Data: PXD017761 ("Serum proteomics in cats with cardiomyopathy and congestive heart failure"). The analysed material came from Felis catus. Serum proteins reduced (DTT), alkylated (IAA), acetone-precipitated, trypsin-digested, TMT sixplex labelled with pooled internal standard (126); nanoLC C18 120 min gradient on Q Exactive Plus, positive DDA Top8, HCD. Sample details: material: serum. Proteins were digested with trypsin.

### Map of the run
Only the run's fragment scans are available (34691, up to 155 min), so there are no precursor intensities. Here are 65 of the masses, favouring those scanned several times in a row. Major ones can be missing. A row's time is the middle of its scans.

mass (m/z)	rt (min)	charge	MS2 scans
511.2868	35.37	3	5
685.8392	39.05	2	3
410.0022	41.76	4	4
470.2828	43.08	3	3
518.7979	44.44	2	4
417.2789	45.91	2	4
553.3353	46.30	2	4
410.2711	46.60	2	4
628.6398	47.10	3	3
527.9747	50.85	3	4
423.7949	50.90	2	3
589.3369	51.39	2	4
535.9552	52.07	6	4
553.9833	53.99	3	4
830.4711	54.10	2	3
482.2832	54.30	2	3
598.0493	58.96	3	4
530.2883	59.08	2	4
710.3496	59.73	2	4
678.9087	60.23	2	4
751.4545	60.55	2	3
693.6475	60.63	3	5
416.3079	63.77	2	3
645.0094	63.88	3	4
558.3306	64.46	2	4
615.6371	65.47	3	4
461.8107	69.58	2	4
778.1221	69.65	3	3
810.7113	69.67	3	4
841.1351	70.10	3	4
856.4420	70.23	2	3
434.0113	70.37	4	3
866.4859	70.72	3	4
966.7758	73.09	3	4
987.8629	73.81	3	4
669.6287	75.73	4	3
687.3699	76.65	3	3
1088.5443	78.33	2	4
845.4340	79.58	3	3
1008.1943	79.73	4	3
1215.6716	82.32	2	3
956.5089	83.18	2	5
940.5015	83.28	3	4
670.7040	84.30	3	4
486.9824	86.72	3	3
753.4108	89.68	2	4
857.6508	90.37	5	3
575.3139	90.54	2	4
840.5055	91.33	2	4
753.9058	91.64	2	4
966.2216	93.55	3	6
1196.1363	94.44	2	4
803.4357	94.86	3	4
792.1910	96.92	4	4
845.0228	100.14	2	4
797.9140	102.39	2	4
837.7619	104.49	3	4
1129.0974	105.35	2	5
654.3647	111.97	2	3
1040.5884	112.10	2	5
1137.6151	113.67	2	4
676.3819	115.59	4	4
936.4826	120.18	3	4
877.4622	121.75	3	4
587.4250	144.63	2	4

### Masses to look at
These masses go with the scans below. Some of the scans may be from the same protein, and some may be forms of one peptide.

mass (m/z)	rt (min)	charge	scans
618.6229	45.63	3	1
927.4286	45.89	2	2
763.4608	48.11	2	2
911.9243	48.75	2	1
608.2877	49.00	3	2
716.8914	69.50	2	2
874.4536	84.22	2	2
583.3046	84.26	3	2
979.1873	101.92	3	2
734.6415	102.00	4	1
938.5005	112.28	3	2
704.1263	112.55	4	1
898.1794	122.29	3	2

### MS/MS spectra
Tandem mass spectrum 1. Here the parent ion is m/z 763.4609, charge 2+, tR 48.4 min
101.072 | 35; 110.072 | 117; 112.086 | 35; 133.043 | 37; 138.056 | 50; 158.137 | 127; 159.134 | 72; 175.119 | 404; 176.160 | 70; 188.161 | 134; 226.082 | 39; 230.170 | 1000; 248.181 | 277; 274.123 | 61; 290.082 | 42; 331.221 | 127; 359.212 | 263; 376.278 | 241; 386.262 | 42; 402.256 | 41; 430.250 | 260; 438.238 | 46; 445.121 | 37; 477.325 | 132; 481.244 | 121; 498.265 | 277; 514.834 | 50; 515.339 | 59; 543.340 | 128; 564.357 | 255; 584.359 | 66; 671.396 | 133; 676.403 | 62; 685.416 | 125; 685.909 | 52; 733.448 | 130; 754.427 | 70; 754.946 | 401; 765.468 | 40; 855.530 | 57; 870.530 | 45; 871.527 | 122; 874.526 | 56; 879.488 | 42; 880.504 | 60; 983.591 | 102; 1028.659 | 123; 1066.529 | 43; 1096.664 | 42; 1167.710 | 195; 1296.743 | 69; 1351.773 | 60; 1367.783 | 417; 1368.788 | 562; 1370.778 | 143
Peak identities:
y1 +R: 175.119
y4 +PPE: 498.265
y5 +K(tmt): 855.530
y6 +Q: 983.591
y7 +I: 1096.664
y8 +A: 1167.710
y8++: 584.359
b1 +(tmt)-E: 359.212
b2 +A: 430.250
b3 +I: 543.340
b4 +Q: 671.396
b5 +K(tmt): 1028.659
b5++: 514.834
b8 +PPE: 1351.773
b8++: 676.403
y4-NH3: 481.244
a1: 331.221
a2: 402.256
a3: 515.339
precursor-NH3++: 754.946
immonium Q: 101.072
immonium R-NH3: 112.086
intact tag: 230.170
Possible sequences:
1. (tmt)-EAIQK(tmt)PPER	near certain, 99%

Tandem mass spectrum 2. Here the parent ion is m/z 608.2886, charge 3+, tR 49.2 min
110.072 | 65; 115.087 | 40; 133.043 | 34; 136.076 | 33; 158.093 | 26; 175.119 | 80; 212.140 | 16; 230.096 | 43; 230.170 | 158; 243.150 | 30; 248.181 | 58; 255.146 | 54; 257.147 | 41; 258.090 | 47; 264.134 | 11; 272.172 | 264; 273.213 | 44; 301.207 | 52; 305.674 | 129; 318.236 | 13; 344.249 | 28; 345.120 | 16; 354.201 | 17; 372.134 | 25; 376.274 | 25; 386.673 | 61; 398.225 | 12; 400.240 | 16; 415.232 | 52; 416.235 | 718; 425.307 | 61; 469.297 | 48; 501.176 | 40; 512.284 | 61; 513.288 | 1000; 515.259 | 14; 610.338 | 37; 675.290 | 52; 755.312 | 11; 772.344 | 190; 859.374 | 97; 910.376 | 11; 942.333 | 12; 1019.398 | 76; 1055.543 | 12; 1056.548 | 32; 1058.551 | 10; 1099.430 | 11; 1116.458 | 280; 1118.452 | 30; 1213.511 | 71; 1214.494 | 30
Peak identities:
y1 +R: 175.119
y2 +P: 272.172
y4 +NE: 515.259
y5 +C(cam): 675.290
y6 +P: 772.344
y6++: 386.673
y7 +S: 859.374
y8 +C(cam): 1019.398
y9 +P: 1116.458
y10 +P: 1213.511
b1 +(tmt)-A: 301.207
b2 +D: 416.235
b3 +P: 513.288
b4 +P: 610.338
y1-NH3: 158.093
y2-NH3: 255.146
y6-NH3: 755.312
y9-NH3: 1099.430
b2-H2O: 398.225
a1: 273.213
PC(cam)-CO internal: 230.096
PC(cam) internal: 258.090
PC(cam)S internal: 345.120
PC(cam)N internal: 372.134
PC(cam)NE internal: 501.176
immonium C(cam): 133.043
intact tag: 230.170
Possible sequences:
1. (tmt)-ADPPPPC(cam)SPC(cam)NEPR	near certain, 99%

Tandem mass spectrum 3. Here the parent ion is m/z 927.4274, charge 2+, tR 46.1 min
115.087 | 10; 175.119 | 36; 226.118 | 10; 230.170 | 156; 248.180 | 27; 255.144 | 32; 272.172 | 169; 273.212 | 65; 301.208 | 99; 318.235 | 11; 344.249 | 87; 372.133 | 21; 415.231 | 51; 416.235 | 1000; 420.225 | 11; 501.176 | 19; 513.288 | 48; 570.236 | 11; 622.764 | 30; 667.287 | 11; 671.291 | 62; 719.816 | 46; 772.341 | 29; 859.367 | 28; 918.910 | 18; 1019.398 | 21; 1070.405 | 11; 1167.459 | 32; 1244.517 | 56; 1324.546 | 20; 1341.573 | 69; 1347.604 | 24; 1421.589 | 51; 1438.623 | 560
Peak identities:
y1 +R: 175.119
y2 +P: 272.172
y6: 772.341
y7 +S: 859.367
y8 +C(cam): 1019.398
y10 +PQ: 1244.517
y10++: 622.764
y11 +P: 1341.573
y11++: 671.291
y12 +P: 1438.623
y12++: 719.816
b1 +(tmt)-A: 301.208
b2 +D: 416.235
b3 +P: 513.288
y2-NH3: 255.144
y11-NH3: 1324.546
y12-NH3: 1421.589
a1: 273.212
precursor-NH3++: 918.910
PQ internal: 226.118
PC(cam)N internal: 372.133
PPPQ internal: 420.225
PC(cam)NE internal: 501.176
PPQC(cam)S internal: 570.236
PPPQC(cam)S internal: 667.287
intact tag: 230.170
Possible sequences:
1. (tmt)-ADPPPQC(cam)SPC(cam)NEPR	near certain, 99%

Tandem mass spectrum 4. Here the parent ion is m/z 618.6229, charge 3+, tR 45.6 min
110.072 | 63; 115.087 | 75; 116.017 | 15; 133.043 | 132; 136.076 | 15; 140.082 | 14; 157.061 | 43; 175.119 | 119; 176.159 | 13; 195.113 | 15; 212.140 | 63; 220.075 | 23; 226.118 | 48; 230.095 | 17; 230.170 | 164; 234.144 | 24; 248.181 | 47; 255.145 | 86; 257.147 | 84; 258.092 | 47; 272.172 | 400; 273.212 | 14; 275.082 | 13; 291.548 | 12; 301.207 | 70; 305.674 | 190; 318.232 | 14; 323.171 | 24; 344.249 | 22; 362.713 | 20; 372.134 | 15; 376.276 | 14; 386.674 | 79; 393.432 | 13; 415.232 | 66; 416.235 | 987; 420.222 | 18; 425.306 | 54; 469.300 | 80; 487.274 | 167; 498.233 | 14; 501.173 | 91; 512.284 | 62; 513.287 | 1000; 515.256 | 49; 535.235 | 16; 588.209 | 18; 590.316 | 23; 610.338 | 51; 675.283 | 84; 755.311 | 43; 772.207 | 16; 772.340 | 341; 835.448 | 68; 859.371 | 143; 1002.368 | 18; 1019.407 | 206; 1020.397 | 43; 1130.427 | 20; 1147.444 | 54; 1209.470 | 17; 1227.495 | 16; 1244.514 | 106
Same neutral mass as scan 3, in a different charge state. Shared peaks include that scan's b2, b3, y1, y2, y6, y7, y8 and y10.
Peak identities:
y1 +R: 175.119
y2 +P: 272.172
y4 +NE: 515.256
y5 +C(cam): 675.283
y6 +P: 772.340
y6++: 386.674
y7 +S: 859.371
y8 +C(cam): 1019.407
y10 +PQ: 1244.514
b1 +(tmt)-A: 301.207
b2 +D: 416.235
b3 +P: 513.287
b4 +P: 610.338
b6 +PQ: 835.448
y2-NH3: 255.145
y4-NH3: 498.233
y6-NH3: 755.311
y8-NH3: 1002.368
y9-NH3: 1130.427
y10-NH3: 1227.495
a1: 273.212
PP internal: 195.113
PQ internal: 226.118
PC(cam)-CO internal: 230.095
PC(cam) internal: 258.092
C(cam)N internal: 275.082
PPQ internal: 323.171
PC(cam)N internal: 372.134
PPPQ internal: 420.222
PC(cam)NE internal: 501.173
immonium C(cam): 133.043
intact tag: 230.170
Possible sequences:
1. (tmt)-ADPPPQC(cam)SPC(cam)NEPR	near certain, 99%

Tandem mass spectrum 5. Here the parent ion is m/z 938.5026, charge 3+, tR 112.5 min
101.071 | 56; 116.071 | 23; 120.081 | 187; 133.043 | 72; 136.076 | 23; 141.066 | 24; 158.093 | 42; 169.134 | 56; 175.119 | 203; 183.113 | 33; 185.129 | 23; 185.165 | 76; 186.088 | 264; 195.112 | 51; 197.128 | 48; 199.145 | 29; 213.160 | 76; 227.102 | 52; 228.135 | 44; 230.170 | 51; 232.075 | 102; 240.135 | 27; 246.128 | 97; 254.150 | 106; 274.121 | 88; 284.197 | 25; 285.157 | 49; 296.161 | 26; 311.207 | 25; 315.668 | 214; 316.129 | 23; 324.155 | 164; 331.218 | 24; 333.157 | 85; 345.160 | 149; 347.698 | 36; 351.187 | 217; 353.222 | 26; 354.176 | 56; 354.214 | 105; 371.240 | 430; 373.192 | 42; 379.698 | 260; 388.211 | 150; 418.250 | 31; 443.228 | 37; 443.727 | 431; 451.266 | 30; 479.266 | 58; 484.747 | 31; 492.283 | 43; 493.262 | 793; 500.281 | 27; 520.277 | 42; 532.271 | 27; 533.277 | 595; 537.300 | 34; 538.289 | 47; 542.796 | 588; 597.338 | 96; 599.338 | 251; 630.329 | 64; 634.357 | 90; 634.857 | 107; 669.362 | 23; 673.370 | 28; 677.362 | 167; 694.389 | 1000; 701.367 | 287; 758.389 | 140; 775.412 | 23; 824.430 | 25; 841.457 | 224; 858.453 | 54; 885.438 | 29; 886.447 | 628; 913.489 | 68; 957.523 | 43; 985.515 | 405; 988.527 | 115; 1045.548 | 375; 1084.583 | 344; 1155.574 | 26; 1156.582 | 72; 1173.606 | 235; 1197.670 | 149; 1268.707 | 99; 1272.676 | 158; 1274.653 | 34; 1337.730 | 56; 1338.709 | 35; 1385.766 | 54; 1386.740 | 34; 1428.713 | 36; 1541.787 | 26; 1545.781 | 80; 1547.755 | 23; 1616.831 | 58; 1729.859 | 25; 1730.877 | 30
Peak identities:
y1 +R: 175.119
y3 +PV: 371.240
y4 +E: 500.281
y5 +P: 597.338
y6 +P: 694.389
y6++: 347.698
y7 +F: 841.457
y8 +F: 988.527
y9 +G: 1045.548
y10 +Q: 1173.606
y11 +V: 1272.676
y12 +L: 1385.766
y13 +C(cam): 1545.781
y14 +A: 1616.831
b1 +(tmt)-T: 331.218
b2 +S: 418.250
b3 +D: 533.277
b4 +P: 630.329
b5 +A: 701.367
b6 +G: 758.389
b7 +Q: 886.447
b8 +V: 985.515
b9 +V: 1084.583
b10 +I: 1197.670
b11 +A: 1268.707
y1-NH3: 158.093
y3-NH3: 354.214
y6-NH3: 677.362
y7-NH3: 824.430
y10-NH3: 1156.582
a5: 673.370
a7: 858.453
a8: 957.523
PV-CO internal: 169.134
IA internal: 185.129
VI-CO internal: 185.165
GQ internal: 186.088
PP internal: 195.112
PV internal: 197.128
VV internal: 199.145
VI internal: 213.160
PE internal: 227.102
QV internal: 228.135
AC(cam) internal: 232.075
C(cam)L-CO internal: 246.128
C(cam)L internal: 274.121
VIA internal: 284.197
GQV internal: 285.157
PPE internal: 324.155
QGF internal: 333.157
IAC(cam) internal: 345.160
PAGQ internal: 354.176
C(cam)LV internal: 373.192
PPEPV internal: 520.277
immonium Q: 101.071
immonium F: 120.081
immonium C(cam): 133.043
intact tag: 230.170
Possible sequences:
1. (tmt)-TSDPAGQVVIAC(cam)LVQGFFPPEPVR	near certain, 99%

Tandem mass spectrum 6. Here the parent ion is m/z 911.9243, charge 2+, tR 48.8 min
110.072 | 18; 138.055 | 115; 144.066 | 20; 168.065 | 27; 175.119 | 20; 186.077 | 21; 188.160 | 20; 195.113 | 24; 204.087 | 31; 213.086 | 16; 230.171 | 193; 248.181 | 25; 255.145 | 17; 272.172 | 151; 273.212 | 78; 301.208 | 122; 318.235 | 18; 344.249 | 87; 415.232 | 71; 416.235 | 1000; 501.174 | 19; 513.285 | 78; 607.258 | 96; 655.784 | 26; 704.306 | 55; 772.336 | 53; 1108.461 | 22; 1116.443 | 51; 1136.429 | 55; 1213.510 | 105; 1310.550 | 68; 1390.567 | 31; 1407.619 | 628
Same neutral mass as scan 2, at another charge. The peaks in common include that scan's b1, b2, b3, y1, y2, y6, y9 and y10.
Peak identities:
y1 +R: 175.119
y2 +P: 272.172
y6: 772.336
y9 +PC(cam)S: 1116.443
y10 +P: 1213.510
y10++: 607.258
y11 +P: 1310.550
y11++: 655.784
y12 +P: 1407.619
y12++: 704.306
b1 +(tmt)-A: 301.208
b2 +D: 416.235
b3 +P: 513.285
y2-NH3: 255.145
a1: 273.212
PP internal: 195.113
DP internal: 213.086
PC(cam)NE internal: 501.174
intact tag: 230.171
Possible sequences:
1. (tmt)-ADPPPPC(cam)SPC(cam)NEPR	near certain, 99%

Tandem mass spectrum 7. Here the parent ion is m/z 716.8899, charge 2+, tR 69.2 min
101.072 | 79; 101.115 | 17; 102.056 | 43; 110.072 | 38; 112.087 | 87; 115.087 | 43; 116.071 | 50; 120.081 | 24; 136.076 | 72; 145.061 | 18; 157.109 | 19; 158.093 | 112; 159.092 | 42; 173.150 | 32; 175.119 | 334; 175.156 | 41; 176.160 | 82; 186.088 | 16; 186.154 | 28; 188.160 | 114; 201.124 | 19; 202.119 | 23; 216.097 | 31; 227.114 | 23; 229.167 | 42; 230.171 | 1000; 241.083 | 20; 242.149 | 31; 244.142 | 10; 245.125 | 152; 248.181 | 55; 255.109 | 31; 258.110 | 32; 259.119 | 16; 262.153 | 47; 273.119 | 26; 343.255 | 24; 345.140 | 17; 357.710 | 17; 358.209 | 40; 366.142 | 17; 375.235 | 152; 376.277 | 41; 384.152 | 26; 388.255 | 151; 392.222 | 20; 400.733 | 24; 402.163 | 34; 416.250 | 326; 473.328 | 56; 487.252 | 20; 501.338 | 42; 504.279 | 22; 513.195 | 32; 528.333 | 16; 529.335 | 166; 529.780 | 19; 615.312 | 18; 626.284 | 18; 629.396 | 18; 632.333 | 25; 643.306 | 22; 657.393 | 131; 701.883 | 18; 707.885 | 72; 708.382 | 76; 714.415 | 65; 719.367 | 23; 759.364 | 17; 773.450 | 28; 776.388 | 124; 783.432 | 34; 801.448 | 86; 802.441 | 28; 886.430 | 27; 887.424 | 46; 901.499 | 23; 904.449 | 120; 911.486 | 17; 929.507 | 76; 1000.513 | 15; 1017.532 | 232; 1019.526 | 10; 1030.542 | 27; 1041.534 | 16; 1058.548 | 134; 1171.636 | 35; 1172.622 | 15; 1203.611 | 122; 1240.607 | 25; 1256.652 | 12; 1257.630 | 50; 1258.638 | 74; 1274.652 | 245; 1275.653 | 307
Peak identities:
y1 +R: 175.119
y2 +S: 262.153
y3 +L: 375.235
y4 +E: 504.279
y5 +Q: 632.333
y6 +S: 719.367
y7 +G: 776.388
y8 +Q: 904.449
y9 +L: 1017.532
b1 +(tmt)-W: 416.250
b2 +L: 529.335
b3 +Q: 657.393
b4 +G: 714.415
b5 +S: 801.448
b6 +Q: 929.507
b7 +E: 1058.548
b8 +L: 1171.636
y1-H2O: 157.109
y1-NH3: 158.093
y2-H2O: 244.142
y2-NH3: 245.125
y3-NH3: 358.209
y4-NH3: 487.252
y5-NH3: 615.312
y7-NH3: 759.364
y8-NH3: 887.424
y9-NH3: 1000.513
b5-H2O: 783.432
b6-H2O: 911.486
a1: 388.255
a2: 501.338
a3: 629.396
a5: 773.450
precursor-H2O++: 707.885
precursor-NH3++: 708.382
GS internal: 145.061
QG internal: 186.088
LS internal: 201.124
SQ internal: 216.097
LQ internal: 242.149
QGS-H2O internal: 255.109
QE internal: 258.110
QGS internal: 273.119
SQE internal: 345.140
GSQE internal: 402.163
immonium Q: 101.072
immonium E: 102.056
immonium R-NH3: 112.087
immonium W: 159.092
intact tag: 230.171
Possible sequences:
1. (tmt)-WLQGSQELSR	near certain, 99%

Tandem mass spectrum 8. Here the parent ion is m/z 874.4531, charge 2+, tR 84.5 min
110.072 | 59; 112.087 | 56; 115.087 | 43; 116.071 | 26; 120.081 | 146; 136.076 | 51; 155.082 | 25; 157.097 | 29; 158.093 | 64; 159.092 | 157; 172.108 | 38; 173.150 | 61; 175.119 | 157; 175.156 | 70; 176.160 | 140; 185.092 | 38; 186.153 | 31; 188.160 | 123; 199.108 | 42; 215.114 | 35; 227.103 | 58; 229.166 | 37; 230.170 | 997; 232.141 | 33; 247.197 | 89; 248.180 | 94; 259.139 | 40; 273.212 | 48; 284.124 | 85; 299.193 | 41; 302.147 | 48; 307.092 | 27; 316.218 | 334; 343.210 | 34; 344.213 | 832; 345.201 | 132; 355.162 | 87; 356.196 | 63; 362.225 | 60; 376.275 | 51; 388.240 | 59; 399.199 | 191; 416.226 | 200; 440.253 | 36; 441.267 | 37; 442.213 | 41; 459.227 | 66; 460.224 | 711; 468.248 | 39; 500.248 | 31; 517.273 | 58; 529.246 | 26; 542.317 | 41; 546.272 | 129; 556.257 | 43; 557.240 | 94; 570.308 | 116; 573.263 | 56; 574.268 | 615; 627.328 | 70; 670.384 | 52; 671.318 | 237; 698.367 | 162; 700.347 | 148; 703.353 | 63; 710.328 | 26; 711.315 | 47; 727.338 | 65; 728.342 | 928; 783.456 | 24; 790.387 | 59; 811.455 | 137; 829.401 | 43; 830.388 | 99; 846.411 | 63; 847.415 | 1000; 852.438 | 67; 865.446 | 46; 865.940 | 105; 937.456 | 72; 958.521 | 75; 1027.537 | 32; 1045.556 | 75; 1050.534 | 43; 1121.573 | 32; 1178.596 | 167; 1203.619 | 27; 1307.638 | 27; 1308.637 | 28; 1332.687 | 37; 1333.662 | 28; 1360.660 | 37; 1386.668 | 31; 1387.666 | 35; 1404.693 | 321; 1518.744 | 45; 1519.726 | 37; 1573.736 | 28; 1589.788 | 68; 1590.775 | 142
Peak identities:
y1 +R: 175.119
y2 +G: 232.141
y4 +PS: 416.226
y5 +T: 517.273
y6 +W: 703.353
y7 +S: 790.387
y8 +F: 937.456
y9 +L: 1050.534
y10 +A: 1121.573
y11 +G: 1178.596
y12 +E: 1307.638
y13 +P: 1404.693
b1 +(tmt)-N: 344.213
b2 +P: 441.267
b3 +E: 570.308
b4 +G: 627.328
b5 +A: 698.367
b6 +L: 811.455
b7 +F: 958.521
b8 +S: 1045.556
b10 +WT: 1332.687
y1-NH3: 158.093
y2-NH3: 215.114
y3-NH3: 302.147
y4-NH3: 399.199
y5-NH3: 500.248
y8-H2O++: 460.224
y13-NH3: 1387.666
b8-H2O: 1027.537
a1: 316.218
a3: 542.317
a6: 783.456
precursor-H2O++: 865.446
precursor-NH3++: 865.940
PEG internal: 284.124
PEGA internal: 355.162
PEGAL internal: 468.248
immonium R-NH3: 112.087
immonium F: 120.081
immonium W: 159.092
intact tag: 230.170
y12 13C: 1308.637
Possible sequences:
1. (tmt)-NPEGALFSWTPSGR	near certain, 99%

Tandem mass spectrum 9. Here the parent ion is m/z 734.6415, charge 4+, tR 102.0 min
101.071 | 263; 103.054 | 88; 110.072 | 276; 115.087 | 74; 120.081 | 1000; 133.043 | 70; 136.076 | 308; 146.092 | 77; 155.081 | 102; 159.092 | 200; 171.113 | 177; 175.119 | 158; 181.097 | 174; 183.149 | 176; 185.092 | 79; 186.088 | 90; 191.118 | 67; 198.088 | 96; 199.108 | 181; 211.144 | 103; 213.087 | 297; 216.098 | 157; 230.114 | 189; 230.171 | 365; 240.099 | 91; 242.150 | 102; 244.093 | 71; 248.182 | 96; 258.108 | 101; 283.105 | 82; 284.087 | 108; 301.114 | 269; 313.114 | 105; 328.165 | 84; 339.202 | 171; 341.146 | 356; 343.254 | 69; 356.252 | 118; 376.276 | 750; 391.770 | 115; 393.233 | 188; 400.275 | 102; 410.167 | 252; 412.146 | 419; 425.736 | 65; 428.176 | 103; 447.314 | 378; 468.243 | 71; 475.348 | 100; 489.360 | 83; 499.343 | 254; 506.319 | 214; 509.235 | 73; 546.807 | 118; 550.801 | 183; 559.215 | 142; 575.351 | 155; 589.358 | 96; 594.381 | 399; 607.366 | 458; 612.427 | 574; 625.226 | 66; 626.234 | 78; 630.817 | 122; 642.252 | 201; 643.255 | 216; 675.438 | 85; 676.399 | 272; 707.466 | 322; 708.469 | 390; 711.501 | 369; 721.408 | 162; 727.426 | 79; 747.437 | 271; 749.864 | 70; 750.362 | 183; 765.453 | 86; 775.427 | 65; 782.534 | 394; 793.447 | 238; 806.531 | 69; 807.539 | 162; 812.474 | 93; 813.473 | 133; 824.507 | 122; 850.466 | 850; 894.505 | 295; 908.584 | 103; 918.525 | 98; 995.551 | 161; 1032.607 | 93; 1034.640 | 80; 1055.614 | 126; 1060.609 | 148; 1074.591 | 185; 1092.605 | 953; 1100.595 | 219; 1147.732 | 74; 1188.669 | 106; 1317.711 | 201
Peak identities:
y1 +R: 175.119
y5: 575.351
y6 +T: 676.399
y7 +A: 747.437
y8 +F: 894.505
y9 +T: 995.551
y10 +P: 1092.605
y10++: 546.807
b1 +(tmt)-Y: 393.233
b2 +L: 506.319
b3 +T: 607.366
b4 +W: 793.447
b5 +G: 850.466
b7 +PL: 1060.609
b8 +Q: 1188.669
b9 +E: 1317.711
y10-H2O: 1074.591
b3-H2O: 589.358
a4: 765.453
a7: 1032.607
PLQ internal: 339.202
PDQ internal: 341.146
PDQS internal: 428.176
PLQE internal: 468.243
immonium Q: 101.071
immonium F: 120.081
immonium Y: 136.076
immonium W: 159.092
intact tag: 230.171
Possible sequences:
1. (tmt)-YLTWGPLQEPDQSVPTFATTSVLR	near certain, 99%

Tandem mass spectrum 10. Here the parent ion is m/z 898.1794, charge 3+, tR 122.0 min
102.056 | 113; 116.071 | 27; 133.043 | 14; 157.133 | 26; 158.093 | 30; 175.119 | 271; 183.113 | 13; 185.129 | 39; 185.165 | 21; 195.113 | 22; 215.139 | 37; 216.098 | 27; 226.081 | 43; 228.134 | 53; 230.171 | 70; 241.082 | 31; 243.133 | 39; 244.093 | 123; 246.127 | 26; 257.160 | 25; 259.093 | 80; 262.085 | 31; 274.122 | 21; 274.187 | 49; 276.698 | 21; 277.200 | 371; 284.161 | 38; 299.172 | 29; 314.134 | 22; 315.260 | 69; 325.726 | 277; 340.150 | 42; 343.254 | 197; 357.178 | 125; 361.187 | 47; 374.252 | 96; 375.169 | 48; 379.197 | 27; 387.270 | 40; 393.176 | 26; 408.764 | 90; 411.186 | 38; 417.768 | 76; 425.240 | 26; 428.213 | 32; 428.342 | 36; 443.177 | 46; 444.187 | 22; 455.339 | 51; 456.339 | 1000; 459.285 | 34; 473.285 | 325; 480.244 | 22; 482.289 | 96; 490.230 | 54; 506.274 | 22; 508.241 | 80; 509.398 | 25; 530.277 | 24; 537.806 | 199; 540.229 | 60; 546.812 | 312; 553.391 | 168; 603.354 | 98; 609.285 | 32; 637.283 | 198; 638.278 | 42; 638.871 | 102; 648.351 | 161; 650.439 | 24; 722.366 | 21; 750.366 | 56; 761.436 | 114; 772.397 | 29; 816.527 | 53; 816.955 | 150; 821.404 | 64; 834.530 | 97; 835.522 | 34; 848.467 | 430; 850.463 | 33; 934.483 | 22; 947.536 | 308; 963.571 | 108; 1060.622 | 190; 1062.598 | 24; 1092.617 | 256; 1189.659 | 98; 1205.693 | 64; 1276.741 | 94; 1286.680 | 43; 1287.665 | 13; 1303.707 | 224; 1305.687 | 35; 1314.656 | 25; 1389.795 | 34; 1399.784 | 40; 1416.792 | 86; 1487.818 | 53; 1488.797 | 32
Peak identities:
y1 +R: 175.119
y2 +V: 274.187
y3 +L: 387.270
y5 +TC(cam): 648.351
y6 +L: 761.436
y7 +S: 848.467
y8 +V: 947.536
y9 +L: 1060.622
y10 +E: 1189.659
y11 +N: 1303.707
y12 +L: 1416.792
y13 +A: 1487.818
b1 +(tmt)-L: 343.254
b2 +L: 456.339
b3 +P: 553.391
b4 +P: 650.439
b6 +PS: 834.530
b7 +E: 963.571
b8 +E: 1092.617
b9 +L: 1205.693
b10 +A: 1276.741
y1-NH3: 158.093
y2-NH3: 257.160
y4-NH3: 530.277
y11-NH3: 1286.680
b6-H2O: 816.527
a1: 315.260
a2: 428.342
LA-CO internal: 157.133
LA internal: 185.129
PP internal: 195.113
LT internal: 215.139
NE-CO internal: 216.098
NE-H2O internal: 226.081
LN internal: 228.134
EE-H2O internal: 241.082
EL internal: 243.133
NE internal: 244.093
C(cam)L-CO internal: 246.127
EE internal: 259.093
TC(cam) internal: 262.085
C(cam)L internal: 274.122
ALN internal: 299.172
PSE internal: 314.134
LNE internal: 357.178
LTC(cam) internal: 375.169
PPPS internal: 379.197
PPSE internal: 411.186
ALNE internal: 428.213
PSEE internal: 443.177
PPPSE internal: 508.241
PPSEE internal: 540.229
PPPSEE internal: 637.283
immonium E: 102.056
immonium C(cam): 133.043
intact tag: 230.171
Possible sequences:
1. (tmt)-LLPPPSEELALNELVSLTC(cam)LVR	near certain, 99%

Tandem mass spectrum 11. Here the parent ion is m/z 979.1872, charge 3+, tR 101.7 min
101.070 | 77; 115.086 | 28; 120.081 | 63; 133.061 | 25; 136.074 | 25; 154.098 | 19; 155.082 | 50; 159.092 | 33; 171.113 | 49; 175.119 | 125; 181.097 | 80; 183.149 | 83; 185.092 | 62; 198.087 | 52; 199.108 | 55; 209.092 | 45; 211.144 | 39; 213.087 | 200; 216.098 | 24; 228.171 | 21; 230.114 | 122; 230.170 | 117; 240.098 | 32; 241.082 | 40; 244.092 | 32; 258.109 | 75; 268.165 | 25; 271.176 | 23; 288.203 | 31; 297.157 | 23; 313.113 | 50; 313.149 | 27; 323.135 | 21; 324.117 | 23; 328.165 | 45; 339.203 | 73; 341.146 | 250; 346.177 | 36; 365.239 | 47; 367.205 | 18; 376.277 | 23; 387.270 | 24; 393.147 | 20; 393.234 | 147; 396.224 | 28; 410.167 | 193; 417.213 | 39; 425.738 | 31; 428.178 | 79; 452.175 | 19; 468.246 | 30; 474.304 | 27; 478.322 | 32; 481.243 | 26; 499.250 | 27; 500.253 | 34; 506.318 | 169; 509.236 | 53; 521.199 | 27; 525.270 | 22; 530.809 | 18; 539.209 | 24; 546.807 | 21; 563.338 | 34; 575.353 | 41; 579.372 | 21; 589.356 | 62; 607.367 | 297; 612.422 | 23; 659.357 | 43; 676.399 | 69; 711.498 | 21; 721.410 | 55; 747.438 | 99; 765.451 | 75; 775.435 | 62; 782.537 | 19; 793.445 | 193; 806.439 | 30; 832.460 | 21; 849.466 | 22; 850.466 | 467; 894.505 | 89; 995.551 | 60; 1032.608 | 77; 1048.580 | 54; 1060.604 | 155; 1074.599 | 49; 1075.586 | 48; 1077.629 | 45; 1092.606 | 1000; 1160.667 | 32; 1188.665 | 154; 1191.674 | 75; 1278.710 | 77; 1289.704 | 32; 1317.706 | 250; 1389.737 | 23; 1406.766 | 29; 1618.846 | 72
Same neutral mass as scan 9, at another charge and at about the same time. The peaks in common include scan 9's y1, y5, y6, y7, y8, y9, y10 and y10++.
Peak identities:
y1 +R: 175.119
y2 +L: 288.203
y3 +V: 387.270
y4 +S: 474.304
y5 +T: 575.353
y6 +T: 676.399
y7 +A: 747.438
y8 +F: 894.505
y9 +T: 995.551
y10 +P: 1092.606
y10++: 546.807
y11 +V: 1191.674
y12 +S: 1278.710
y13 +Q: 1406.766
y15 +PD: 1618.846
b1 +(tmt)-Y: 393.234
b2 +L: 506.318
b3 +T: 607.367
b4 +W: 793.445
b5 +G: 850.466
b7 +PL: 1060.604
b8 +Q: 1188.665
b9 +E: 1317.706
y2-NH3: 271.176
y10-H2O: 1074.599
y10-NH3: 1075.586
y13-NH3: 1389.737
b3-H2O: 589.356
b4-H2O: 775.435
b5-H2O: 832.460
a1: 365.239
a2: 478.322
a3: 579.372
a4: 765.451
a7: 1032.608
a8: 1160.667
a9: 1289.704
GP internal: 155.082
PT-CO internal: 171.113
PT-H2O internal: 181.097
PL-CO internal: 183.149
PD-CO internal: 185.092
QS-H2O internal: 198.087
PT internal: 199.108
PL internal: 211.144
PD internal: 213.087
QS internal: 216.098
QE-CO internal: 230.114
QE-H2O internal: 240.098
DQ internal: 244.092
QE internal: 258.109
GPL internal: 268.165
PTF-H2O internal: 328.165
PLQ internal: 339.203
PDQ internal: 341.146
PTF internal: 346.177
GPLQ internal: 396.224
PTFA internal: 417.213
PDQS internal: 428.178
PLQE internal: 468.246
immonium Q: 101.070
immonium F: 120.081
immonium Y: 136.074
immonium W: 159.092
intact tag: 230.170
Possible sequences:
1. (tmt)-YLTWGPLQEPDQSVPTFATTSVLR	near certain, 99%

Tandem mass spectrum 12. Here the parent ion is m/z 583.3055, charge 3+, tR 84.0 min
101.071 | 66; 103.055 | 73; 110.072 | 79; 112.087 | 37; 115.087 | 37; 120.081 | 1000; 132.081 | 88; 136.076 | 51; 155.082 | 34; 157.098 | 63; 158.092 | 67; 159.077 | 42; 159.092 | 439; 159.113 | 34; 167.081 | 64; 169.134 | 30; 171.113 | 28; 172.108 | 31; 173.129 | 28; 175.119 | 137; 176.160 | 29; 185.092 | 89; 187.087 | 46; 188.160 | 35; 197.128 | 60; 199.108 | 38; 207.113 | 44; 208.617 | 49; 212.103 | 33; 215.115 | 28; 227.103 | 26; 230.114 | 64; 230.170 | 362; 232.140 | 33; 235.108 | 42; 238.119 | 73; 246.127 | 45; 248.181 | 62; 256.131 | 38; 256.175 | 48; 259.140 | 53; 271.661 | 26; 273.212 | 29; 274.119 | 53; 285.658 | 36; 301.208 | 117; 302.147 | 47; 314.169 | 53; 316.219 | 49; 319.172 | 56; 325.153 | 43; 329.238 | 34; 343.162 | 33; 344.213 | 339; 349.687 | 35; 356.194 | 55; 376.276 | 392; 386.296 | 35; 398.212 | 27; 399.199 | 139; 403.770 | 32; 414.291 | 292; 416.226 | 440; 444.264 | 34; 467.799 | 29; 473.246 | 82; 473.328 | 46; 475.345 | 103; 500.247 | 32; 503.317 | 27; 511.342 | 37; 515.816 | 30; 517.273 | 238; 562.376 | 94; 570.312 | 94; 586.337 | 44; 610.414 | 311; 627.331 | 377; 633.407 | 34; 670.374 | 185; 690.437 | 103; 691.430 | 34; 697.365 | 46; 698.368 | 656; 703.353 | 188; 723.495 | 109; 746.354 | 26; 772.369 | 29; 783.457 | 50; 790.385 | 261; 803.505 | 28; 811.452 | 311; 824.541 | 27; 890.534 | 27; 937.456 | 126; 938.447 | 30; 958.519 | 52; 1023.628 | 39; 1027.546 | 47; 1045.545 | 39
Same neutral mass as scan 8, at another charge and at about the same time. Shared peaks include scan 8's b8, y1, y2, y4, y5, y6, y7 and y8.
Peak identities:
y1 +R: 175.119
y2 +G: 232.140
y3 +S: 319.172
y4 +P: 416.226
y4++: 208.617
y5 +T: 517.273
y5++: 259.140
y6 +W: 703.353
y7 +S: 790.385
y8 +F: 937.456
b1 +(tmt)-N: 344.213
b3 +PE: 570.312
b4 +G: 627.331
b5 +A: 698.368
b6 +L: 811.452
b7 +F: 958.519
b8 +S: 1045.545
y1-NH3: 158.092
y2-NH3: 215.115
y3-NH3: 302.147
y4-H2O: 398.212
y4-NH3: 399.199
y5-NH3: 500.247
y7-H2O: 772.369
b8-H2O: 1027.546
a1: 316.219
a5: 670.374
a6: 783.457
PS-CO internal: 157.098
PS-H2O internal: 167.081
TP-CO internal: 171.113
PS internal: 185.092
TP internal: 199.108
FS-CO internal: 207.113
PE internal: 227.103
FS internal: 235.108
SW internal: 274.119
TPSG internal: 343.162
immonium R-NH3: 112.087
immonium F: 120.081
immonium W: 159.092
intact tag: 230.170
Possible sequences:
1. (tmt)-NPEGALFSWTPSGR	near certain, 99%

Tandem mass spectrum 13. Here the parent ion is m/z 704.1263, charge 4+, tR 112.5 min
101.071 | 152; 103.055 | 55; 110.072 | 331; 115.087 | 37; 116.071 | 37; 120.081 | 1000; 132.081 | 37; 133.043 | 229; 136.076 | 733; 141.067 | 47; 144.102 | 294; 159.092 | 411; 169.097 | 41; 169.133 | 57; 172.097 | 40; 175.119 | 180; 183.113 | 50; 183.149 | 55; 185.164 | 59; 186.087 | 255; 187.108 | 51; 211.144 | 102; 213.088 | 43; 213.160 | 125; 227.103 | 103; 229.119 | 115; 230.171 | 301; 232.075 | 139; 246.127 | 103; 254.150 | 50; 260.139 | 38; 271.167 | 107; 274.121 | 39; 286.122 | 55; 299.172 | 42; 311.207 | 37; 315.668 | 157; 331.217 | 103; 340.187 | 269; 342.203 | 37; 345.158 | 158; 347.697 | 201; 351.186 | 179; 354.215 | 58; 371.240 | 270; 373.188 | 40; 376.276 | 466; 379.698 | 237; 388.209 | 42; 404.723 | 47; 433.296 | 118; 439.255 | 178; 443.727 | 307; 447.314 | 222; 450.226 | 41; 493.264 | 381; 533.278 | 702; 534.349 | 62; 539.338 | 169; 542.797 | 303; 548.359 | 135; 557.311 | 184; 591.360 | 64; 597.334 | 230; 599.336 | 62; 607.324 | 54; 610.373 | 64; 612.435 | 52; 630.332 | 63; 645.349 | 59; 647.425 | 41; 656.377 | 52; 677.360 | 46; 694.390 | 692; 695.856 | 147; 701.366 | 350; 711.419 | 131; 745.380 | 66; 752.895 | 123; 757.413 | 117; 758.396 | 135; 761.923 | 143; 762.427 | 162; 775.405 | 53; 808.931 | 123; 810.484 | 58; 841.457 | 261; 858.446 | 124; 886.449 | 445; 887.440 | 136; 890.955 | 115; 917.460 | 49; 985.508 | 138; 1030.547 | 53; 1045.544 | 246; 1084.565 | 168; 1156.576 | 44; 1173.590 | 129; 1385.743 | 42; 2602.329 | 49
The same neutral mass as scan 5, at another charge and at about the same time. Recurring here: scan 5's y3, y5, y6, y6++, y7, y9, y10 and y12.
Peak identities:
y1 +R: 175.119
y3 +PV: 371.240
y5 +PE: 597.334
y5++: 299.172
y6 +P: 694.390
y6++: 347.697
y7 +F: 841.457
y9 +GF: 1045.544
y10 +Q: 1173.590
y12 +LV: 1385.743
y14++ +AC(cam): 808.931
b1 +(tmt)-T: 331.217
b3 +SD: 533.278
b4 +P: 630.332
b5 +A: 701.366
b6 +G: 758.396
b7 +Q: 886.449
b8 +V: 985.508
b9 +V: 1084.565
y3-NH3: 354.215
y6-NH3: 677.360
y10-NH3: 1156.576
IAC(cam) internal: 345.158
C(cam)LV internal: 373.188
immonium Q: 101.071
immonium F: 120.081
immonium C(cam): 133.043
intact tag: 230.171
Possible sequences:
1. (tmt)-TSDPAGQVVIAC(cam)LVQGFFPPEPVR	near certain, 99%

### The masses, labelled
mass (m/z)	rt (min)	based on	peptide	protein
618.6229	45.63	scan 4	(tmt)-ADPPPQC(cam)SPC(cam)NEPR	IgA constant region (A0A291NGR1)
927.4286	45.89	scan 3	(tmt)-ADPPPQC(cam)SPC(cam)NEPR	IgA constant region (A0A291NGR1)
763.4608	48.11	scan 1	(tmt)-EAIQK(tmt)PPER	IgA constant region (A0A291NGR1)
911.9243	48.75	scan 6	(tmt)-ADPPPPC(cam)SPC(cam)NEPR	a variant or close relative of IgA constant region (A0A291NGR1)
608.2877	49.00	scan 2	(tmt)-ADPPPPC(cam)SPC(cam)NEPR	a variant or close relative of IgA constant region (A0A291NGR1)
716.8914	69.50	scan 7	(tmt)-WLQGSQELSR	IgA constant region (A0A291NGR1)
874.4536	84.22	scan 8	(tmt)-NPEGALFSWTPSGR	IgA constant region (A0A291NGR1)
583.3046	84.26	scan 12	(tmt)-NPEGALFSWTPSGR	IgA constant region (A0A291NGR1)
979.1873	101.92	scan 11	(tmt)-YLTWGPLQEPDQSVPTFATTSVLR	IgA constant region (A0A291NGR1)
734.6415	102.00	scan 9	(tmt)-YLTWGPLQEPDQSVPTFATTSVLR	IgA constant region (A0A291NGR1)
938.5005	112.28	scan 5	(tmt)-TSDPAGQVVIAC(cam)LVQGFFPPEPVR	IgA constant region (A0A291NGR1)
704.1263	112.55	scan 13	(tmt)-TSDPAGQVVIAC(cam)LVQGFFPPEPVR	IgA constant region (A0A291NGR1)
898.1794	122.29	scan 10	(tmt)-LLPPPSEELALNELVSLTC(cam)LVR	IgA constant region (A0A291NGR1)

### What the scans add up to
- Scans 1, 2, 3, 4, 5, 6, 7, 8, 9, 10, 11, 12 and 13: 8 peptides of IgA constant region (A0A291NGR1) or of its close relatives.